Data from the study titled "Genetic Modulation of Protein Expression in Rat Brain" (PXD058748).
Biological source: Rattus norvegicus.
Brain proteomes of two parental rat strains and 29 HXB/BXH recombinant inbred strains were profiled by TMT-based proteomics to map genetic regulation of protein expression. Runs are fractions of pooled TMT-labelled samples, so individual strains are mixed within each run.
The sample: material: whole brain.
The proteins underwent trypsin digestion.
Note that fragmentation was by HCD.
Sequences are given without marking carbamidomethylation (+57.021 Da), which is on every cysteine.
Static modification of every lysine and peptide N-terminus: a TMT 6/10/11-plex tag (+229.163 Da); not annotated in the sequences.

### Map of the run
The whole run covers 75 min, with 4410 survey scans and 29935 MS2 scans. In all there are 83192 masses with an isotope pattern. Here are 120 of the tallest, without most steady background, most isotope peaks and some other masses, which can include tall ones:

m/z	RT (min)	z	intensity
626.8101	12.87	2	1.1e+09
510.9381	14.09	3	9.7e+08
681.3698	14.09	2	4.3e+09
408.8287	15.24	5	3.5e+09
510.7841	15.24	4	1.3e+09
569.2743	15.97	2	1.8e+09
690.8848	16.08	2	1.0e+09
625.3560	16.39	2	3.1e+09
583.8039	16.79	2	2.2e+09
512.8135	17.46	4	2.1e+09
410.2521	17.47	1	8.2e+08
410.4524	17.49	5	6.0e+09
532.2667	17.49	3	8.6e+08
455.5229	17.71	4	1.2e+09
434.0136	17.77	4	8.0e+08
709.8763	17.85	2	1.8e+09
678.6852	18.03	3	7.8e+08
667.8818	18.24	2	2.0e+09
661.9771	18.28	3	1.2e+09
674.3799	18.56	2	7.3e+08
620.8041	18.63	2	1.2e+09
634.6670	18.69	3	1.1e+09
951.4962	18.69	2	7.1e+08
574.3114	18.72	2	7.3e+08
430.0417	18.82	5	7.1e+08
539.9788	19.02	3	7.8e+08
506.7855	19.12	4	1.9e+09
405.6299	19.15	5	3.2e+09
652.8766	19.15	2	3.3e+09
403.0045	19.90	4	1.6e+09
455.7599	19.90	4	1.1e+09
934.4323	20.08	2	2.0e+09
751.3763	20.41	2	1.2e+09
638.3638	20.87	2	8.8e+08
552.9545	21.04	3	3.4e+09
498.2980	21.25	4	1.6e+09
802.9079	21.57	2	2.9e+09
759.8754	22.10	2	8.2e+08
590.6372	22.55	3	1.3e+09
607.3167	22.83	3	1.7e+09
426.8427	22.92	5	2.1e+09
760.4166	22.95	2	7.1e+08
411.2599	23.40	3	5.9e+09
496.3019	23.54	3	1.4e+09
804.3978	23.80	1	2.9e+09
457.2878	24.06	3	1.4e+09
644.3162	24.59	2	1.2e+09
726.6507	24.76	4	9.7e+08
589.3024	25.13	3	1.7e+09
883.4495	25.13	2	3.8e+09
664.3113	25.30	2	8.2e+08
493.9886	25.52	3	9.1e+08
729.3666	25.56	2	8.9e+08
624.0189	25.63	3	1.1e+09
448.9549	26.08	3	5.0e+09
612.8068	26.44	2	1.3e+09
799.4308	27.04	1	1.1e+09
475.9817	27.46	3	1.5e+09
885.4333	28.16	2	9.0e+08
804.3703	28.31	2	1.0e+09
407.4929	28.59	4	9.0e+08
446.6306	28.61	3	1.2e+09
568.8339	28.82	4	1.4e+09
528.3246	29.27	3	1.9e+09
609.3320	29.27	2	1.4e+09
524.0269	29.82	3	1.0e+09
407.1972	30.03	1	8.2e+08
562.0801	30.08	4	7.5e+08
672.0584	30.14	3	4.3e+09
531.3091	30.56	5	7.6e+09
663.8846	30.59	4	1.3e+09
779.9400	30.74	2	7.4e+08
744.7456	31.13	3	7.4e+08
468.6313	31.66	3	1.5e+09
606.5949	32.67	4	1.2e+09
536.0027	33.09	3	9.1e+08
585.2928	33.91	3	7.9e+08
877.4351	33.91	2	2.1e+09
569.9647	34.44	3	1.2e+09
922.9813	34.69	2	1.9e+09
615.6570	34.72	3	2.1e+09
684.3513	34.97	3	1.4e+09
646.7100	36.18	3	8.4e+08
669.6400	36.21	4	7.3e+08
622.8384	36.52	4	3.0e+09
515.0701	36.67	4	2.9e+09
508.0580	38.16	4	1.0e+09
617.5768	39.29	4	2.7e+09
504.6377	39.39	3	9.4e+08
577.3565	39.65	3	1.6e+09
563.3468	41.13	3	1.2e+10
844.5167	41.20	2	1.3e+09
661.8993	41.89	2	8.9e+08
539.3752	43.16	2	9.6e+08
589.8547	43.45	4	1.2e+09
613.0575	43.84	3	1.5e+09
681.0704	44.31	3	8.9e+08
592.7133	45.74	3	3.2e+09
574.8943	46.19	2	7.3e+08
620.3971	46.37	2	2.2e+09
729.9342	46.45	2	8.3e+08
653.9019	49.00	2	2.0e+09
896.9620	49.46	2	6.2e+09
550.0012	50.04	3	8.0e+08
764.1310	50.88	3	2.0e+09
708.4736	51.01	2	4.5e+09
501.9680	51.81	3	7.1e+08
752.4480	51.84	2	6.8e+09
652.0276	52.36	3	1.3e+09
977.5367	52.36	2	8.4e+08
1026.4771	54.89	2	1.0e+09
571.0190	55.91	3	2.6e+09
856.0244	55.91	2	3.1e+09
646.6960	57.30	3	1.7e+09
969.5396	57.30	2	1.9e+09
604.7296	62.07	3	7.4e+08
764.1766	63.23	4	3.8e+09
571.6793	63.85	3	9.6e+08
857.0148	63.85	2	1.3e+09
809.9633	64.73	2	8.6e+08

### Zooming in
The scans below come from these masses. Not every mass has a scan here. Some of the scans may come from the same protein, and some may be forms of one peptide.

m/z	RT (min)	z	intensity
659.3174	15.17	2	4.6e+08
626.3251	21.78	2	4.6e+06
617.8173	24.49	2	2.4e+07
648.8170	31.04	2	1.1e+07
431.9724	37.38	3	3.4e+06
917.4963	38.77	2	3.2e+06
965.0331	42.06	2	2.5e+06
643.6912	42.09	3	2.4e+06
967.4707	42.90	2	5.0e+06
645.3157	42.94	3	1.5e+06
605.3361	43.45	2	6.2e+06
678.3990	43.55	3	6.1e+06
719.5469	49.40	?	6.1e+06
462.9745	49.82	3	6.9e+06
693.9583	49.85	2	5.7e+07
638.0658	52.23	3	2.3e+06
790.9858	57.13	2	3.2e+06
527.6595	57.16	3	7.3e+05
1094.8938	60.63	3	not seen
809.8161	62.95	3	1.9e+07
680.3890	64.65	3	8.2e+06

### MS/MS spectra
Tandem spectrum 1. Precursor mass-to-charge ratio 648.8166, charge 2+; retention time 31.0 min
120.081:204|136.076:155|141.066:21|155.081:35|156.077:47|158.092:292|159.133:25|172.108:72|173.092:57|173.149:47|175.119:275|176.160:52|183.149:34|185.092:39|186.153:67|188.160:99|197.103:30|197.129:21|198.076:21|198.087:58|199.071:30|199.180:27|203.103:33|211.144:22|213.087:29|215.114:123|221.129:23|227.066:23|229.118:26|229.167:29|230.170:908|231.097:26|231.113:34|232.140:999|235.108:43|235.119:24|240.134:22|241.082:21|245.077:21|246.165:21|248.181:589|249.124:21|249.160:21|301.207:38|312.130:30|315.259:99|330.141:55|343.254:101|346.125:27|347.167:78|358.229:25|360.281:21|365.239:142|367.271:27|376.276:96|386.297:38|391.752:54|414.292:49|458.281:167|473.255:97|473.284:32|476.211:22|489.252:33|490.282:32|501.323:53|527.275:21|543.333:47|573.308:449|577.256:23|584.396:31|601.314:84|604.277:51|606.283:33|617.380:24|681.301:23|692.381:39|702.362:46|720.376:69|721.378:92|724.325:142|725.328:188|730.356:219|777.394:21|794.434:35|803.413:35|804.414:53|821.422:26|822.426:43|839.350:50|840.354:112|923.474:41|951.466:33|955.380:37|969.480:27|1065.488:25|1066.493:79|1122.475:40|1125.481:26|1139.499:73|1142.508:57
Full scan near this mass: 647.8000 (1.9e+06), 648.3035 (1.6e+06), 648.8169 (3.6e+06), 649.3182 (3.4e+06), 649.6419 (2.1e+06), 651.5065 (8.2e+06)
Identified fragments: 120.081 (immonium F), 158.092 (y1-NH3), 175.119 (y1), 215.114 (y2-NH3), 230.170 (tag ion), 232.140 (y2), 315.259 (a1), 330.141 (y3-NH3), 343.254 (b1), 346.125 (internal-TED), 347.167 (y3), 458.281 (b2), 476.211 (y4), 573.308 (b3), 577.256 (y5), 692.381 (a4), 702.362 (b4-H2O), 720.376 (b4), 724.325 (y6), 803.413 (b5-H2O), 821.422 (b5), 839.350 (y7), 1065.488 (b7)
Best match: LDDFTEDGR [very high]
Source protein: Transforming, acidic coiled-coil containing protein 1 (Tacc1, A0ABK0LGK2)

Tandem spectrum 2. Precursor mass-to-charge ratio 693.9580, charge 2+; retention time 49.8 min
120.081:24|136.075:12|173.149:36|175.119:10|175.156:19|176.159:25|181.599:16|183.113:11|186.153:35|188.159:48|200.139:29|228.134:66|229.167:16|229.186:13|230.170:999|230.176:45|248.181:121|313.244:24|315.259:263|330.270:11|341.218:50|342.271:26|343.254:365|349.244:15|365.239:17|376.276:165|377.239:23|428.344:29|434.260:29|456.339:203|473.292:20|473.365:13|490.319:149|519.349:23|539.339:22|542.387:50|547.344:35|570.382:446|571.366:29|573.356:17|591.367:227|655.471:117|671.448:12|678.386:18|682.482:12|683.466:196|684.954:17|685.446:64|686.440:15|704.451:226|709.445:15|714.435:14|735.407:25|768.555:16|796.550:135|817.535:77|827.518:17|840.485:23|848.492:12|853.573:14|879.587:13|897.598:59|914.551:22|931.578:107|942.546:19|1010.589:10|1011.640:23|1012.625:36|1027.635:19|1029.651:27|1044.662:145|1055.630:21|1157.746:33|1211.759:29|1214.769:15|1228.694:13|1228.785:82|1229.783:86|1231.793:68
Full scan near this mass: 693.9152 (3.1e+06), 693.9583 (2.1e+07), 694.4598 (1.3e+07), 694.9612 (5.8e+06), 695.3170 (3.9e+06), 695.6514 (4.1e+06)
Identified fragments: 200.139 (internal-LN-CO), 228.134 (internal-LN), 230.170 (tag ion), 315.259 (a1), 341.218 (internal-LNI), 343.254 (b1), 376.276 (y1), 428.344 (a2), 456.339 (b2), 473.292 (y2-NH3), 490.319 (y2), 542.387 (a3), 570.382 (b3), 573.356 (y3-H2O), 591.367 (y3), 655.471 (a4), 683.466 (b4), 684.954 (prec-H2O++), 685.446 (prec-NH3++), 686.440 (y4-H2O), 704.451 (y4), 768.555 (a5), 796.550 (b5), 817.535 (y5), 879.587 (b6-H2O), 897.598 (b6), 914.551 (y6-NH3), 931.578 (y6), 1011.640 (b7), 1027.635 (y7-NH3), 1044.662 (y7)
Best match: ILNILTNK [very high]
Source protein: Neurobeachin (Nbea, A0A8I6AP41)

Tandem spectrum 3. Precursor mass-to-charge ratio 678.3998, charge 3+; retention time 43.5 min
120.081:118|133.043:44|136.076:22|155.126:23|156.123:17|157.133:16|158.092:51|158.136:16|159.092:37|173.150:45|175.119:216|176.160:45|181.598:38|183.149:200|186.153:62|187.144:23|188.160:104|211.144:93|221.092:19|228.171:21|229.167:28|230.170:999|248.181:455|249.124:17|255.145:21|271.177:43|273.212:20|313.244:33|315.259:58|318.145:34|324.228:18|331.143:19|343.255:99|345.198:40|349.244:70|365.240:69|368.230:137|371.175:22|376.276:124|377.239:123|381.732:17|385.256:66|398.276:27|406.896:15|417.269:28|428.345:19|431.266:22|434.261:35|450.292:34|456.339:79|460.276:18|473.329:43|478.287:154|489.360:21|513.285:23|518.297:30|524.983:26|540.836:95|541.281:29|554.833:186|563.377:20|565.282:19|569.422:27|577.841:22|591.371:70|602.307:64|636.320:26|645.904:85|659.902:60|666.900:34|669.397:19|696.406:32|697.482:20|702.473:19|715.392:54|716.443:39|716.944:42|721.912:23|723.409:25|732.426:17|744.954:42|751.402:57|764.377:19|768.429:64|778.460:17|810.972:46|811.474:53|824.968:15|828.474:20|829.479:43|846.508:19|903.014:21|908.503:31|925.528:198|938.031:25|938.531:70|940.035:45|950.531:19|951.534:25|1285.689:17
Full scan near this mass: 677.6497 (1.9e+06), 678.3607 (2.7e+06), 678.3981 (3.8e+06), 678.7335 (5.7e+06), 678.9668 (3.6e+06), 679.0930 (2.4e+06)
Identified fragments: 120.081 (immonium F), 133.043 (immonium C(cam)), 158.092 (y1-NH3), 175.119 (y1), 230.170 (tag ion), 271.177 (y2-NH3), 324.228 (internal-PLL), 331.143 (internal-LGC), 349.244 (a1), 368.230 (y3-NH3), 371.175 (internal-CPI), 377.239 (b1), 385.256 (y3), 450.292 (a2), 460.276 (b2-H2O), 478.287 (b2), 541.281 (internal-PLLGC), 554.833 (b5++), 563.377 (a3), 591.371 (b3), 602.307 (y5), 659.902 (b7++), 715.392 (y6), 716.443 (b8++), 716.944 (b8++ M+1), 721.912 (y10++), 723.409 (a4), 732.426 (internal-TICK), 744.954 (b9++), 751.402 (b4), 778.460 (y11++), 824.968 (b10++), 828.474 (y7), 908.503 (y8-NH3), 925.528 (y8)
Best match: FTICKPLLGCPIR [very high]
Source protein: Secretion regulating guanine nucleotide exchange factor (Sergef, A0A8I6AL11)

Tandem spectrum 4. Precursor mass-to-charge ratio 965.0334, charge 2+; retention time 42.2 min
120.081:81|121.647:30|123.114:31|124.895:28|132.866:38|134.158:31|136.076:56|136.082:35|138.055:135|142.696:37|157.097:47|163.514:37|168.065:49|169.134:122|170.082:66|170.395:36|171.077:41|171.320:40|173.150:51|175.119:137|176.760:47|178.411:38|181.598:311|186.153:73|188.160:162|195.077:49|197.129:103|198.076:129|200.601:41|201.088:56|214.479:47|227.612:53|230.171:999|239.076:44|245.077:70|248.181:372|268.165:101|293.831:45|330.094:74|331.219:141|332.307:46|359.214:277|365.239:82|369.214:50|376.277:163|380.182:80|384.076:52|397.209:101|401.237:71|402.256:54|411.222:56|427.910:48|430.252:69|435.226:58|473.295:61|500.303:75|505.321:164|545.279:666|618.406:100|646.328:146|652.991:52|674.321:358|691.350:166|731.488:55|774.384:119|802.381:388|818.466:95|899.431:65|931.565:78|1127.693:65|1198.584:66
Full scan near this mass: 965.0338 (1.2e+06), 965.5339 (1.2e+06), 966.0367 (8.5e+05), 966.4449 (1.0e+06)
Identified fragments: 230.171 (tag ion), 268.165 (internal-PVA), 331.219 (a1), 359.214 (b1), 376.277 (y1), 397.209 (internal-PVAE), 402.256 (a2), 430.252 (b2), 505.321 (y2), 545.279 (b3), 618.406 (y3), 646.328 (a4), 674.321 (b4), 731.488 (y4), 774.384 (a5), 802.381 (b5), 899.431 (b6), 931.565 (y6), 1127.693 (y8), 1198.584 (b9)
Best match: EADEQPVAELIEK [very high]
Source protein: Transforming, acidic coiled-coil containing protein 1 (Tacc1, A0ABK0LGK2)

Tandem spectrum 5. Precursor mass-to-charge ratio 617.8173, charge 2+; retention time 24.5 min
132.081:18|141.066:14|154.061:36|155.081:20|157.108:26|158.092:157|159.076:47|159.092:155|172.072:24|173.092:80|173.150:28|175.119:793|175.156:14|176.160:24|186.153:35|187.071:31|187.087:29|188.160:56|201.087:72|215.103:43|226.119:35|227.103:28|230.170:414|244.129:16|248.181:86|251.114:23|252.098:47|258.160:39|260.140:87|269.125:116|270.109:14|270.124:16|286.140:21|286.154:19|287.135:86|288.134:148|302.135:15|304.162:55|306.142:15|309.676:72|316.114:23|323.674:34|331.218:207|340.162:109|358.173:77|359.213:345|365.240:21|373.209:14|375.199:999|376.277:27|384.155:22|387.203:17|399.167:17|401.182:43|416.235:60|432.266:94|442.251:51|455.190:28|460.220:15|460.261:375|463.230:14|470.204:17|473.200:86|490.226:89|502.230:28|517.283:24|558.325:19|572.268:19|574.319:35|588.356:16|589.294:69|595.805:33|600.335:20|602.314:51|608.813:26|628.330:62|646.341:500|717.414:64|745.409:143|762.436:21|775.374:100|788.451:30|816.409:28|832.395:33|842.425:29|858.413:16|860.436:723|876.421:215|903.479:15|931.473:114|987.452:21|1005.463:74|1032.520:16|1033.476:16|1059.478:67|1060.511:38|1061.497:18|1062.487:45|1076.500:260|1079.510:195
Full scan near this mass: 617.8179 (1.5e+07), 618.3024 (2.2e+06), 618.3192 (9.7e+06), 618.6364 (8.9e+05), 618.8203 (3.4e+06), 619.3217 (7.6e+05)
Identified fragments: 157.108 (y1-H2O), 158.092 (y1-NH3), 159.076 (internal-DA-CO), 159.092 (immonium W), 173.092 (internal-AE-CO), 175.119 (y1), 187.071 (internal-DA), 201.087 (internal-AE), 215.103 (internal-VD), 230.170 (tag ion), 260.140 (internal-TW-CO), 270.124 (internal-TW-H2O), 286.140 (internal-VDA), 286.154 (y2-H2O), 287.135 (y2-NH3), 288.134 (internal-TW), 304.162 (y2), 316.114 (internal-DAE), 331.218 (a1), 358.173 (y3-NH3), 359.213 (b1), 375.199 (y3), 387.203 (internal-TWV), 401.182 (internal-WVD), 432.266 (a2), 442.251 (b2-H2O), 460.261 (b2), 473.200 (y4-NH3), 490.226 (y4), 502.230 (internal-TWVD), 572.268 (y5-NH3), 589.294 (y5), 608.813 (prec-H2O++), 628.330 (b3-H2O), 646.341 (b3), 717.414 (a4), 745.409 (b4), 775.374 (y6), 842.425 (b5-H2O), 858.413 (y7-H2O), 860.436 (b5), 876.421 (y7), 903.479 (a6), 931.473 (b6), 1032.520 (a7), 1060.511 (b7)
Best match: ETWVDAER [very high]
Source protein: Aggrecan core protein (Acan, P07897)

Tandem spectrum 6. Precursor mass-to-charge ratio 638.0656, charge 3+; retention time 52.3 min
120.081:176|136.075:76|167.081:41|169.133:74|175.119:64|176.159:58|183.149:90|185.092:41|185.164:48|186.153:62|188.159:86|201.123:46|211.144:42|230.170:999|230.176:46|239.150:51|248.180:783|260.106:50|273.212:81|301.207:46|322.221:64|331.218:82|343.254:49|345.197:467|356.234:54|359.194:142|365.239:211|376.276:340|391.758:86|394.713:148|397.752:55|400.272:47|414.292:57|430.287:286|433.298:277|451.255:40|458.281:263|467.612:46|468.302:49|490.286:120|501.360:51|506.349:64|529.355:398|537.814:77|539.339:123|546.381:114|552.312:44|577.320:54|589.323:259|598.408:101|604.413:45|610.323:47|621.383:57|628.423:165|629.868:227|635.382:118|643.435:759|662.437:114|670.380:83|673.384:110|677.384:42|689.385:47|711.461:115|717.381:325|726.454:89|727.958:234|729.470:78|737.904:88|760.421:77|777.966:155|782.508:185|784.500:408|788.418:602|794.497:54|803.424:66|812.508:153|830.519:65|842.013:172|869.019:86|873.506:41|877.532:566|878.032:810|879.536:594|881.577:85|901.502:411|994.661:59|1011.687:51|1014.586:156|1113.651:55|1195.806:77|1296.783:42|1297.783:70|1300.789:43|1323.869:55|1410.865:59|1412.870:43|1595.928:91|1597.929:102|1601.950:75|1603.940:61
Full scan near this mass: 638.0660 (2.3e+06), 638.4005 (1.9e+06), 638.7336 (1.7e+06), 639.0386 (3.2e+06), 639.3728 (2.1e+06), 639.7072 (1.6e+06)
Identified fragments: 183.149 (internal-PL-CO), 211.144 (internal-PL), 230.170 (tag ion), 260.106 (internal-MQ), 322.221 (y4++), 345.197 (b1), 376.276 (y1), 391.758 (y5-NH3++), 400.272 (y5++), 430.287 (a2), 433.298 (y2), 458.281 (b2), 506.349 (y7++), 529.355 (y3-NH3), 546.381 (y3), 589.323 (b3), 598.408 (y9++), 635.382 (b9++), 643.435 (y4), 662.437 (y10++), 689.385 (a4), 717.381 (b4), 727.958 (y11++), 760.421 (a5), 782.508 (y5-NH3), 784.500 (y12++), 788.418 (b5), 873.506 (a6), 881.577 (y6-NH3), 901.502 (b6), 994.661 (y7-NH3), 1011.687 (y7), 1014.586 (b7), 1113.651 (b8), 1195.806 (y9), 1323.869 (y10)
Best match: DIMQALLVRPLGK [very high]
Source protein: Telomeric repeat-binding factor (Terf2, D3ZJF7)

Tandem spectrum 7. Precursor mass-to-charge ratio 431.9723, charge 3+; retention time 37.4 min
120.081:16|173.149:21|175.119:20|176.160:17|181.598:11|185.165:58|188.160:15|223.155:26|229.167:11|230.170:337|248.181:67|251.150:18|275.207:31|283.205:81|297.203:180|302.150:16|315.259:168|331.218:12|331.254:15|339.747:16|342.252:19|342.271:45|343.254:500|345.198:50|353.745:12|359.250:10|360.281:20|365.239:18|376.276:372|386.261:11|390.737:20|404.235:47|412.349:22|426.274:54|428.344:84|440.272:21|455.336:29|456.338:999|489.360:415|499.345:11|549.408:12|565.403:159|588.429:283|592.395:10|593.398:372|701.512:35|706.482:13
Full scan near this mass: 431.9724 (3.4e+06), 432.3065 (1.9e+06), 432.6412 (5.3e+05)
Identified fragments: 223.155 (internal-LH-CO), 230.170 (tag ion), 251.150 (internal-LH), 297.203 (b3++), 315.259 (a1), 343.254 (b1), 353.745 (b4++), 359.250 (y1-NH3), 376.276 (y1), 428.344 (a2), 456.338 (b2), 489.360 (y2), 565.403 (a3), 588.429 (y3), 593.398 (b3), 701.512 (y4), 706.482 (b4)
Best match: ILHIVIK [low]; ILHLVLK [very low]; LLHLVLK [very low]
These differ only by I and L, which have the same mass.
Source protein: DnaJ heat shock protein family (Hsp40) member B5 (Dnajb5, A0A0G2K9H9)

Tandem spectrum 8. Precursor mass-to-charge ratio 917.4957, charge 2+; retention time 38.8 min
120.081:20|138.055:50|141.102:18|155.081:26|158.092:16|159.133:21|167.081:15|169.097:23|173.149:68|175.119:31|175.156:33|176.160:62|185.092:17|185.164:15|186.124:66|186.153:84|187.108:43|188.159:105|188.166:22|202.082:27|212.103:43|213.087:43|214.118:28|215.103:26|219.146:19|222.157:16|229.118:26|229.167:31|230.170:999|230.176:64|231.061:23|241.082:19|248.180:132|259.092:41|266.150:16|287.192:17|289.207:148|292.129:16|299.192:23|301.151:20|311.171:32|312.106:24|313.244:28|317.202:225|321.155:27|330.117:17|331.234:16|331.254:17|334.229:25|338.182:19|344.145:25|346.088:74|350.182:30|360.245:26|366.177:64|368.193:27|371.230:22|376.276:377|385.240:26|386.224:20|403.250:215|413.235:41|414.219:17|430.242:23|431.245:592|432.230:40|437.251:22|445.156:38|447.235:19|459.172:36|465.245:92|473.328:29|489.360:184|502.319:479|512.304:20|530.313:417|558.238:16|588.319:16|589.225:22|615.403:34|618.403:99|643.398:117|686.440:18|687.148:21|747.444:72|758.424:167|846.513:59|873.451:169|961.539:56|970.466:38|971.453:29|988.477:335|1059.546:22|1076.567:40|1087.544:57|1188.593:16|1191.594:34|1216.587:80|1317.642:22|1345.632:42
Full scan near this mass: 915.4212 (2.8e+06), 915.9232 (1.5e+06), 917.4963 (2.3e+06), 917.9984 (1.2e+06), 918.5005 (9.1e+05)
Identified fragments: 186.124 (internal-NV-CO), 187.108 (internal-DV-CO), 214.118 (internal-NV), 215.103 (internal-DV), 229.118 (internal-ID), 230.170 (tag ion), 231.061 (internal-DD), 241.082 (internal-EE-H2O), 259.092 (internal-EE), 289.207 (a1), 317.202 (b1), 344.145 (internal-IDD), 346.088 (internal-DDD), 376.276 (y1), 403.250 (a2), 413.235 (b2-H2O), 414.219 (b2-NH3), 431.245 (b2), 445.156 (internal-DDDV), 459.172 (internal-IDDD), 489.360 (y2), 502.319 (a3), 512.304 (b3-H2O), 530.313 (b3), 615.403 (a4), 618.403 (y3), 643.398 (b4), 747.444 (y4), 758.424 (b5), 846.513 (y5), 873.451 (b6), 961.539 (y6), 970.466 (b7-H2O), 971.453 (b7-NH3), 988.477 (b7), 1059.546 (y7-NH3), 1076.567 (y7), 1087.544 (b8), 1188.593 (a9), 1191.594 (y8), 1216.587 (b9), 1317.642 (a10), 1345.632 (b10)
Best match: SNVIDDDVEEIK [very high]
Source protein: Signal transducing adapter molecule 2 (Stam2, Q5XHY7)

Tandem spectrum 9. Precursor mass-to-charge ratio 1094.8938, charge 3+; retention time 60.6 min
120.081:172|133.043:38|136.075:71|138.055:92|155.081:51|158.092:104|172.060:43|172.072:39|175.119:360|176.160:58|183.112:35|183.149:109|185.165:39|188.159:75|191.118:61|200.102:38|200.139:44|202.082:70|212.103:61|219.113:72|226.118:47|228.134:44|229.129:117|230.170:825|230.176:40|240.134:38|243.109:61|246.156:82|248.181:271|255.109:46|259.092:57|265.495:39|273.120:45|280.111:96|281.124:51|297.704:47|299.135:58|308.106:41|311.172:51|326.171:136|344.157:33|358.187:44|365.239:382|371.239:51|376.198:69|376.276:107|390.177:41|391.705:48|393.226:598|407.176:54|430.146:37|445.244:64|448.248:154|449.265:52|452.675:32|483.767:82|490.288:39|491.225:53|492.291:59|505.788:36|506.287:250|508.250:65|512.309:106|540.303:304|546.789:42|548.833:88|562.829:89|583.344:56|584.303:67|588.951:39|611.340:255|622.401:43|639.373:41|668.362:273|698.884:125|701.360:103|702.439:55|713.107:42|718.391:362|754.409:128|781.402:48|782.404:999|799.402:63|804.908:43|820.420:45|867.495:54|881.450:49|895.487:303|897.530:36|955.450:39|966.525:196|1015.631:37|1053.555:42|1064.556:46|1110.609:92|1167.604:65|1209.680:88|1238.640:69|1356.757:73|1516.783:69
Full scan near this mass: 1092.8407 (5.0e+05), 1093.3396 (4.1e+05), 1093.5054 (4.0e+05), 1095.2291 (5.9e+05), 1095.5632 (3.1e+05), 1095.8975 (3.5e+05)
Identified fragments: 120.081 (immonium F), 133.043 (immonium C(cam)), 136.075 (immonium Y), 158.092 (y1-NH3), 172.072 (internal-GN), 175.119 (y1), 191.118 (internal-FA-CO), 200.102 (internal-GAA), 200.139 (internal-NL-CO), 202.082 (internal-SGG), 219.113 (internal-FA), 228.134 (internal-NL), 230.170 (tag ion), 243.109 (internal-AGN), 273.120 (internal-ASGG), 280.111 (internal-CF-CO), 308.106 (internal-CF), 326.171 (internal-PLD), 365.239 (a1), 390.177 (internal-FAGN), 407.176 (internal-CFV), 512.309 (a2), 540.303 (b2), 583.344 (a3), 611.340 (b3), 668.362 (b4), 754.409 (a5), 782.404 (b5), 820.420 (y13-H2O++), 867.495 (a6), 895.487 (b6), 966.525 (b7), 1053.555 (b8), 1167.604 (b10), 1238.640 (b11)
Best match: YFAGNLASGGAAGATSLCFVYPLDFARTR [high]
Source protein: ADP/ATP translocase 1 (Slc25a4, Q05962) (or a close relative)

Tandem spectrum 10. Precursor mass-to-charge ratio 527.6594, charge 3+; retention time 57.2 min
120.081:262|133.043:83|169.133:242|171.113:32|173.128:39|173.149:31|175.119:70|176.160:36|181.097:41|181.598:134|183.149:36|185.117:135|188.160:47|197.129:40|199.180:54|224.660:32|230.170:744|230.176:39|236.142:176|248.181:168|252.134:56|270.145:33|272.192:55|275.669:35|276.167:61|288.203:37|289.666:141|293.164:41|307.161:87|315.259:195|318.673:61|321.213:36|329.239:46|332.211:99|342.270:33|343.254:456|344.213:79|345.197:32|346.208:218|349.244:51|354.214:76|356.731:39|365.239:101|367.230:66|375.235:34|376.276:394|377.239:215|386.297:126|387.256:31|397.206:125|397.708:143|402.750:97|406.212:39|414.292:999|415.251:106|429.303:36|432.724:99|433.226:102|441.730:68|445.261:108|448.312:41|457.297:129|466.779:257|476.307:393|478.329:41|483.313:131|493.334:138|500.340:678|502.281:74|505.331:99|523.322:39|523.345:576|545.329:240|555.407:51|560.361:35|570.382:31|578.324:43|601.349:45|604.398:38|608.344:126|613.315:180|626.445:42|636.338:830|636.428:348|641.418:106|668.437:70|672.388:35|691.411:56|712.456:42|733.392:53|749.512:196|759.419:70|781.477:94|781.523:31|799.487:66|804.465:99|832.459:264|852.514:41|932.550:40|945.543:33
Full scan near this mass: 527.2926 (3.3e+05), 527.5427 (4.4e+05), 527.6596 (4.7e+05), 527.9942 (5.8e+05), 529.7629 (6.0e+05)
Identified fragments: 120.081 (immonium F), 133.043 (immonium C(cam)), 230.170 (tag ion), 349.244 (a1), 376.276 (y1), 377.239 (b1), 448.312 (a2), 476.307 (b2), 505.331 (y2-H2O), 523.345 (y2), 608.344 (a3), 636.338 (b3), 636.428 (y3), 733.392 (b4), 749.512 (y4), 804.465 (a5), 832.459 (b5), 945.543 (b6)
Best match: FVCPVILFK [very high]
Source protein: Myotubularin related protein 14 (Mtmr14, D3ZMA2)

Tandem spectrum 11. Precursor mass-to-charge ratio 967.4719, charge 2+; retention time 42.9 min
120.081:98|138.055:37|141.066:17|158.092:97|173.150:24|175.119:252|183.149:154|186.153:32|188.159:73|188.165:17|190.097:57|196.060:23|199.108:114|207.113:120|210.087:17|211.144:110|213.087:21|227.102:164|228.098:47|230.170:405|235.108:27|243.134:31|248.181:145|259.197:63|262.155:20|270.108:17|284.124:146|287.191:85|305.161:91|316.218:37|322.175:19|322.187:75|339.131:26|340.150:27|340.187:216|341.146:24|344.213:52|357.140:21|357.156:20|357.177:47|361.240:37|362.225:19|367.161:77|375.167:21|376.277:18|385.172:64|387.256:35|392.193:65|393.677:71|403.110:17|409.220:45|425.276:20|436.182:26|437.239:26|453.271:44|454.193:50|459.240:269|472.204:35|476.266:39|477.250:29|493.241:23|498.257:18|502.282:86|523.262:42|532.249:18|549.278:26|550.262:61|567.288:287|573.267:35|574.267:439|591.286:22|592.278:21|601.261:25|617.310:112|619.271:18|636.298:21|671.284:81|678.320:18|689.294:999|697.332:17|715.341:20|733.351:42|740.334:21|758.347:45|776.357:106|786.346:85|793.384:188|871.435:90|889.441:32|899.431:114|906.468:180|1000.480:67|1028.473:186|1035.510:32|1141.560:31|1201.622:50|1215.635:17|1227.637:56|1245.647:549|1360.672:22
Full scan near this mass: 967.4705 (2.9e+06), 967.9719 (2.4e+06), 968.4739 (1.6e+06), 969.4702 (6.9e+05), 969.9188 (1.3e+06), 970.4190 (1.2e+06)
Identified fragments: 120.081 (immonium F), 158.092 (y1-NH3), 175.119 (y1), 183.149 (internal-PL-CO), 199.108 (internal-PE-CO), 207.113 (internal-SF-CO), 211.144 (internal-PL), 213.087 (internal-DP), 227.102 (internal-PE), 230.170 (tag ion), 235.108 (internal-SF), 243.134 (internal-LE), 259.197 (a1), 284.124 (internal-PEG), 287.191 (b1), 305.161 (y2-NH3), 316.218 (a2), 322.175 (internal-PLE-H2O), 322.187 (y2), 340.187 (internal-PLE), 344.213 (b2), 385.172 (internal-PEGT), 392.193 (y3-NH3), 403.110 (internal-GDDD), 409.220 (y3), 453.271 (internal-PLEL), 459.240 (b3), 472.204 (internal-PEGTS), 493.241 (y4-NH3), 549.278 (y5-H2O), 550.262 (y5-NH3), 567.288 (y5), 574.267 (b4), 619.271 (internal-PEGTSF), 671.284 (b5-H2O), 678.320 (y6-H2O), 689.294 (b5), 758.347 (a6), 776.357 (y7-NH3), 786.346 (b6), 793.384 (y7), 871.435 (a7), 889.441 (y8-NH3), 899.431 (b7), 906.468 (y8), 1000.480 (a8), 1028.473 (b8), 1035.510 (y9), 1141.560 (b9), 1227.637 (y11-H2O), 1245.647 (y11), 1360.672 (y12)
Best match: GGDDDPLELPEGTSFR [very high]
Source protein: Purine-rich element-binding protein gamma (Purg, A6IVT5)

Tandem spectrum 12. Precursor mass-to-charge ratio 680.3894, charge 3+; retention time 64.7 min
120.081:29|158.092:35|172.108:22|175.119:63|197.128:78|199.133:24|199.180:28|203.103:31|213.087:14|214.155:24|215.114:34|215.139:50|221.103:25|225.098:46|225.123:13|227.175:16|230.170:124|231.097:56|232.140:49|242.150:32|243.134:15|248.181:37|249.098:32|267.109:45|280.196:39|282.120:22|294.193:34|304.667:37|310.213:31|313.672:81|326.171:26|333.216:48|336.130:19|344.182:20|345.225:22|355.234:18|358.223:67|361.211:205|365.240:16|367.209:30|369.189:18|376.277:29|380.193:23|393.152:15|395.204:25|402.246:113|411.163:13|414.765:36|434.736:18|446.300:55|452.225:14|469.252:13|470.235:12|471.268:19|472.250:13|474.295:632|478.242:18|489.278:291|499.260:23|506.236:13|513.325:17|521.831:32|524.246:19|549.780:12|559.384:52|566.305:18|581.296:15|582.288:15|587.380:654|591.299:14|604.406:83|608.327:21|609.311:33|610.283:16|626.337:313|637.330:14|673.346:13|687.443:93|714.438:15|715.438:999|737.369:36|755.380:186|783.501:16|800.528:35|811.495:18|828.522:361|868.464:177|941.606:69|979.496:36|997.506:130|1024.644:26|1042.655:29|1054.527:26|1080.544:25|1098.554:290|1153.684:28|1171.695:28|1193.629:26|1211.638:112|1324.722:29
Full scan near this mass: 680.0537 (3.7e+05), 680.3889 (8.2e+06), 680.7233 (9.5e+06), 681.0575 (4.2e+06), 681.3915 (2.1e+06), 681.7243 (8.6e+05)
Identified fragments: 158.092 (y1-NH3), 175.119 (y1), 197.128 (internal-LT-H2O), 199.180 (internal-LI-CO), 203.103 (internal-TE-CO), 213.087 (internal-TE-H2O), 214.155 (internal-IQ-CO), 215.114 (y2-NH3), 215.139 (internal-LT), 225.098 (internal-HS), 225.123 (internal-EL-H2O), 227.175 (internal-LI), 230.170 (tag ion), 231.097 (internal-TE), 232.140 (y2), 242.150 (internal-IQ), 243.134 (internal-EL), 249.098 (internal-EH-H2O), 267.109 (internal-EH), 282.120 (internal-HSG), 304.667 (y6-H2O++), 313.672 (y6++), 326.171 (internal-LTE-H2O), 333.216 (a1), 344.182 (internal-LTE), 345.225 (y3), 355.234 (internal-LIQ), 361.211 (b1), 369.189 (y7-H2O++), 380.193 (internal-LEH), 395.204 (internal-HSGI), 402.246 (y4), 411.163 (internal-EHSG), 434.736 (y8++), 446.300 (a2), 471.268 (y5-H2O), 472.250 (y5-NH3), 474.295 (b2), 489.278 (y5), 499.260 (y9++), 549.780 (y10++), 559.384 (a3), 587.380 (b3), 608.327 (y6-H2O), 609.311 (y6-NH3), 626.337 (y6), 687.443 (a4), 715.438 (b4), 737.369 (y7-H2O), 755.380 (y7), 800.528 (a5), 811.495 (b5-NH3), 828.522 (b5), 868.464 (y8), 941.606 (b6), 979.496 (y9-H2O), 997.506 (y9), 1024.644 (b7-H2O), 1042.655 (b7), 1080.544 (y10-H2O), 1098.554 (y10), 1153.684 (b8-H2O), 1171.695 (b8), 1193.629 (y11-H2O), 1211.638 (y11), 1324.722 (y12)
Best match: MLIQILTELEHSGIGR [very high]
Source protein: Serine/threonine-protein kinase mTOR (Mtor, P42346)

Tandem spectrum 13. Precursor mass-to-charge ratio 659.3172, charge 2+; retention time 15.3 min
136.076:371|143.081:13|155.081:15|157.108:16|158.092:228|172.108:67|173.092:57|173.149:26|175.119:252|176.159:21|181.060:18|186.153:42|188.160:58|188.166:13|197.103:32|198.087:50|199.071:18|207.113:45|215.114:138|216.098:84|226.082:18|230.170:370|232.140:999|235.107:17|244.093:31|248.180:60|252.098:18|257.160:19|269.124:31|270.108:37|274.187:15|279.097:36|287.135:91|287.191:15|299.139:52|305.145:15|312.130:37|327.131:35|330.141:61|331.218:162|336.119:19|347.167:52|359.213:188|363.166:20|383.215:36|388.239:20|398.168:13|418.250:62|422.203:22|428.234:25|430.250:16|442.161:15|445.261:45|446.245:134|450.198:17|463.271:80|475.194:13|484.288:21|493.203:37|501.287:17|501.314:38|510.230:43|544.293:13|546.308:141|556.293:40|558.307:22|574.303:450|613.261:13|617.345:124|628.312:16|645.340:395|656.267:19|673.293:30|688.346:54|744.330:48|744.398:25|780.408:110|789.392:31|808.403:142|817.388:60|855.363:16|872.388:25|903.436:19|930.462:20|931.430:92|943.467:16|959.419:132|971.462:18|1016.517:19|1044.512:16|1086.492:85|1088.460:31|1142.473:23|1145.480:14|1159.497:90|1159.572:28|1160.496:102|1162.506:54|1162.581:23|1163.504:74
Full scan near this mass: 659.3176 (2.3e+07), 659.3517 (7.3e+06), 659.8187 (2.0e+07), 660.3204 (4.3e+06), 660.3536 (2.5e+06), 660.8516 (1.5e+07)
Identified fragments: 136.076 (immonium Y), 157.108 (y1-H2O), 158.092 (y1-NH3), 175.119 (y1), 198.087 (internal-SQ-H2O), 207.113 (internal-AY-CO), 215.114 (y2-NH3), 216.098 (internal-SQ), 230.170 (tag ion), 232.140 (y2), 235.107 (internal-AY), 269.124 (internal-SQA-H2O), 279.097 (internal-YD), 287.135 (internal-SQA), 299.139 (internal-YY-CO), 327.131 (internal-YY), 330.141 (y3-NH3), 331.218 (a1), 336.119 (internal-YDG), 347.167 (y3), 359.213 (b1), 363.166 (internal-QAY), 398.168 (internal-AYY), 418.250 (a2), 428.234 (b2-H2O), 442.161 (internal-YYD), 446.245 (b2), 450.198 (internal-SQAY), 493.203 (y4-NH3), 510.230 (y4), 546.308 (a3), 556.293 (b3-H2O), 574.303 (b3), 617.345 (a4), 628.312 (b4-NH3), 645.340 (b4), 656.267 (y5-NH3), 673.293 (y5), 744.330 (y6), 780.408 (a5), 808.403 (b5), 855.363 (y7-NH3), 872.388 (y7), 943.467 (a6), 959.419 (y8), 971.462 (b6), 1086.492 (b7)
Best match: ESQAYYDGR [very high]
Source protein: Major prion protein (Prnp, P13852)

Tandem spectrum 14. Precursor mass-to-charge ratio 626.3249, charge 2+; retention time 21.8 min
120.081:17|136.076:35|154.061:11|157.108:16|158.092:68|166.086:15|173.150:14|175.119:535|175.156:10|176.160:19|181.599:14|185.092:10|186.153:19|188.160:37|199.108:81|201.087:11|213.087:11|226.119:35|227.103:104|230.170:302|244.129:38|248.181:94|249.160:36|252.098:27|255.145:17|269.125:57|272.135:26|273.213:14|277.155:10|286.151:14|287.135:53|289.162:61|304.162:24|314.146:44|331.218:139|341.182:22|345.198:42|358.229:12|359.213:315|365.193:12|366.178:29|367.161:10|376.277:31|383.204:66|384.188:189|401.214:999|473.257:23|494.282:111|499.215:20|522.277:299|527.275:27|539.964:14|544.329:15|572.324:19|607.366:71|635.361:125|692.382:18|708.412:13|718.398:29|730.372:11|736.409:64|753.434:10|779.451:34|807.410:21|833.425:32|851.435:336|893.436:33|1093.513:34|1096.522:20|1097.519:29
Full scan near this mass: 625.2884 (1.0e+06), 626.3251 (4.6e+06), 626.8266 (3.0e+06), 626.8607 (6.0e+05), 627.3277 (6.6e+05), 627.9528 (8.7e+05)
Identified fragments: 136.076 (immonium Y), 157.108 (y1-H2O), 158.092 (y1-NH3), 175.119 (y1), 185.092 (internal-DP-CO), 199.108 (internal-PE-CO), 213.087 (internal-DP), 227.103 (internal-PE), 230.170 (tag ion), 249.160 (internal-YI-CO), 277.155 (internal-YI), 286.151 (y2-H2O), 287.135 (y2-NH3), 304.162 (y2), 331.218 (a1), 359.213 (b1), 383.204 (y3-H2O), 384.188 (y3-NH3), 401.214 (y3), 494.282 (a2), 499.215 (y4-NH3), 522.277 (b2), 607.366 (a3), 635.361 (b3), 708.412 (a4), 718.398 (b4-H2O), 730.372 (y6), 736.409 (b4), 833.425 (b5-H2O), 851.435 (b5), 893.436 (y7)
Best match: EYITDPER [very high]
Source protein: Deoxyhypusine hydroxylase (Dohh, Q5PPJ4)

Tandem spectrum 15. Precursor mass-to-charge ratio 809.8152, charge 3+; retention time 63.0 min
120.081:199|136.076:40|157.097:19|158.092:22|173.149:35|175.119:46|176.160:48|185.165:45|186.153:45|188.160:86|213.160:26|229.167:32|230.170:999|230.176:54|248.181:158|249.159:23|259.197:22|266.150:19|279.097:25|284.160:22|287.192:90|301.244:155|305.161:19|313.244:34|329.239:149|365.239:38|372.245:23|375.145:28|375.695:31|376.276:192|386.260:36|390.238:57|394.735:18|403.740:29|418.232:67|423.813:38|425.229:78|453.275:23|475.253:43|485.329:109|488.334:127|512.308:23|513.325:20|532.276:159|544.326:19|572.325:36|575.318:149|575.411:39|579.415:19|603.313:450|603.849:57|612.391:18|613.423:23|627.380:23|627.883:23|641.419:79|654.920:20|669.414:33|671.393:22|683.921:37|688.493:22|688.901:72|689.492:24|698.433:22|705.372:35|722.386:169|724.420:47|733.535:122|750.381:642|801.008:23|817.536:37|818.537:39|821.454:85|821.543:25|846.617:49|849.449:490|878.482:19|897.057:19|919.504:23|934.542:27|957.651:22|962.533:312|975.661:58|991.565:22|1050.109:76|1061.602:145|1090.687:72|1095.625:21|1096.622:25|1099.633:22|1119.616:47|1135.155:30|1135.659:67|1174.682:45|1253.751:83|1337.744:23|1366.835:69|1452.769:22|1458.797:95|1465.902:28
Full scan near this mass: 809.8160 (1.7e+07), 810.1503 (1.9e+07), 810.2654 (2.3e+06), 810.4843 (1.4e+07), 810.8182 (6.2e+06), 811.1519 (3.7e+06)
Identified fragments: 120.081 (immonium F), 136.076 (immonium Y), 185.165 (internal-VL-CO), 213.160 (internal-VL), 230.170 (tag ion), 259.197 (a1), 279.097 (internal-YD), 287.192 (b1), 376.276 (y1), 390.238 (a2), 418.232 (b2), 423.813 (y3++), 475.253 (b3), 488.334 (y4++), 532.276 (b4), 575.318 (a5), 603.313 (b5), 627.380 (y6++), 627.883 (y6++ M+1), 683.921 (y7++), 722.386 (a6), 733.535 (y2), 750.381 (b6), 821.454 (a7), 846.617 (y3), 849.449 (b7), 934.542 (a8), 957.651 (y4-H2O), 962.533 (b8), 975.661 (y4), 1061.602 (b9), 1090.687 (y5), 1174.682 (b10), 1253.751 (y6), 1337.744 (b11), 1366.835 (y7), 1452.769 (b12), 1465.902 (y8)
Best match: GMGGAFVLVLYDEIKK [very high]
Source protein: ADP/ATP translocase 1 (Slc25a4, Q05962) (or a close relative)

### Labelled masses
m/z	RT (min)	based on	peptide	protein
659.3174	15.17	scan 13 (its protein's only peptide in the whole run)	ESQAYYDGR	Prnp (rests on one peptide)
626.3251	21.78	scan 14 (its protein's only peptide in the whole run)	EYITDPER	Dohh (rests on one peptide)
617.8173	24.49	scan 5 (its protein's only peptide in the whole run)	ETWVDAER	Acan (rests on one peptide)
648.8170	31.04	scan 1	LDDFTEDGR	Tacc1
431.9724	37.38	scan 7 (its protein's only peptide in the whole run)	ILHIVIK (I or L uncertain)	Dnajb5 (rests on one peptide)
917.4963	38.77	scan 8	SNVIDDDVEEIK	Stam2
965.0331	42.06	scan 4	EADEQPVAELIEK	Tacc1
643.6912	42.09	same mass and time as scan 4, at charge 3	EADEQPVAELIEK	Tacc1
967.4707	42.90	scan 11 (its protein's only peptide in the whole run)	GGDDDPLELPEGTSFR	Purg (rests on one peptide)
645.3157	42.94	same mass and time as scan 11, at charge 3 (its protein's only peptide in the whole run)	GGDDDPLELPEGTSFR	Purg (rests on one peptide)
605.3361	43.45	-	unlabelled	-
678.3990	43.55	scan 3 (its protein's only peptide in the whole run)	FTICKPLLGCPIR	Sergef (rests on one peptide)
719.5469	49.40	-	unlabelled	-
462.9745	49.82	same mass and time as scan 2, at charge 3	ILNILTNK	Nbea
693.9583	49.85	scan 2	ILNILTNK	Nbea
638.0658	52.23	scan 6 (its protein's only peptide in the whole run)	DIMQALLVRPLGK	Terf2 (rests on one peptide)
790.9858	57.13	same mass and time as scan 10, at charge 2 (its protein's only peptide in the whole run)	FVCPVILFK	Mtmr14 (rests on one peptide)
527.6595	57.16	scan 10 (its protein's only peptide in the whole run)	FVCPVILFK	Mtmr14 (rests on one peptide)
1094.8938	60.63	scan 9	YFAGNLASGGAAGATSLCFVYPLDFARTR	Slc25a4 (or a close relative)
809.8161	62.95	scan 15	GMGGAFVLVLYDEIKK	Slc25a4 (or a close relative)
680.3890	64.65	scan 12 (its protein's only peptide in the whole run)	MLIQILTELEHSGIGR	Mtor (rests on one peptide)

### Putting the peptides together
- Scans 1 and 4: 2 peptides of Transforming, acidic coiled-coil containing protein 1 (Tacc1, A0ABK0LGK2). These scans cover residues 118-130 and 336-344 of its 793 residues.
- Scans 9 and 15: 2 peptides of ADP/ATP translocase 1 (Slc25a4, Q05962). These scans cover residues 112-140 and 281-296 of its 298 residues. Each could also come from a close relative.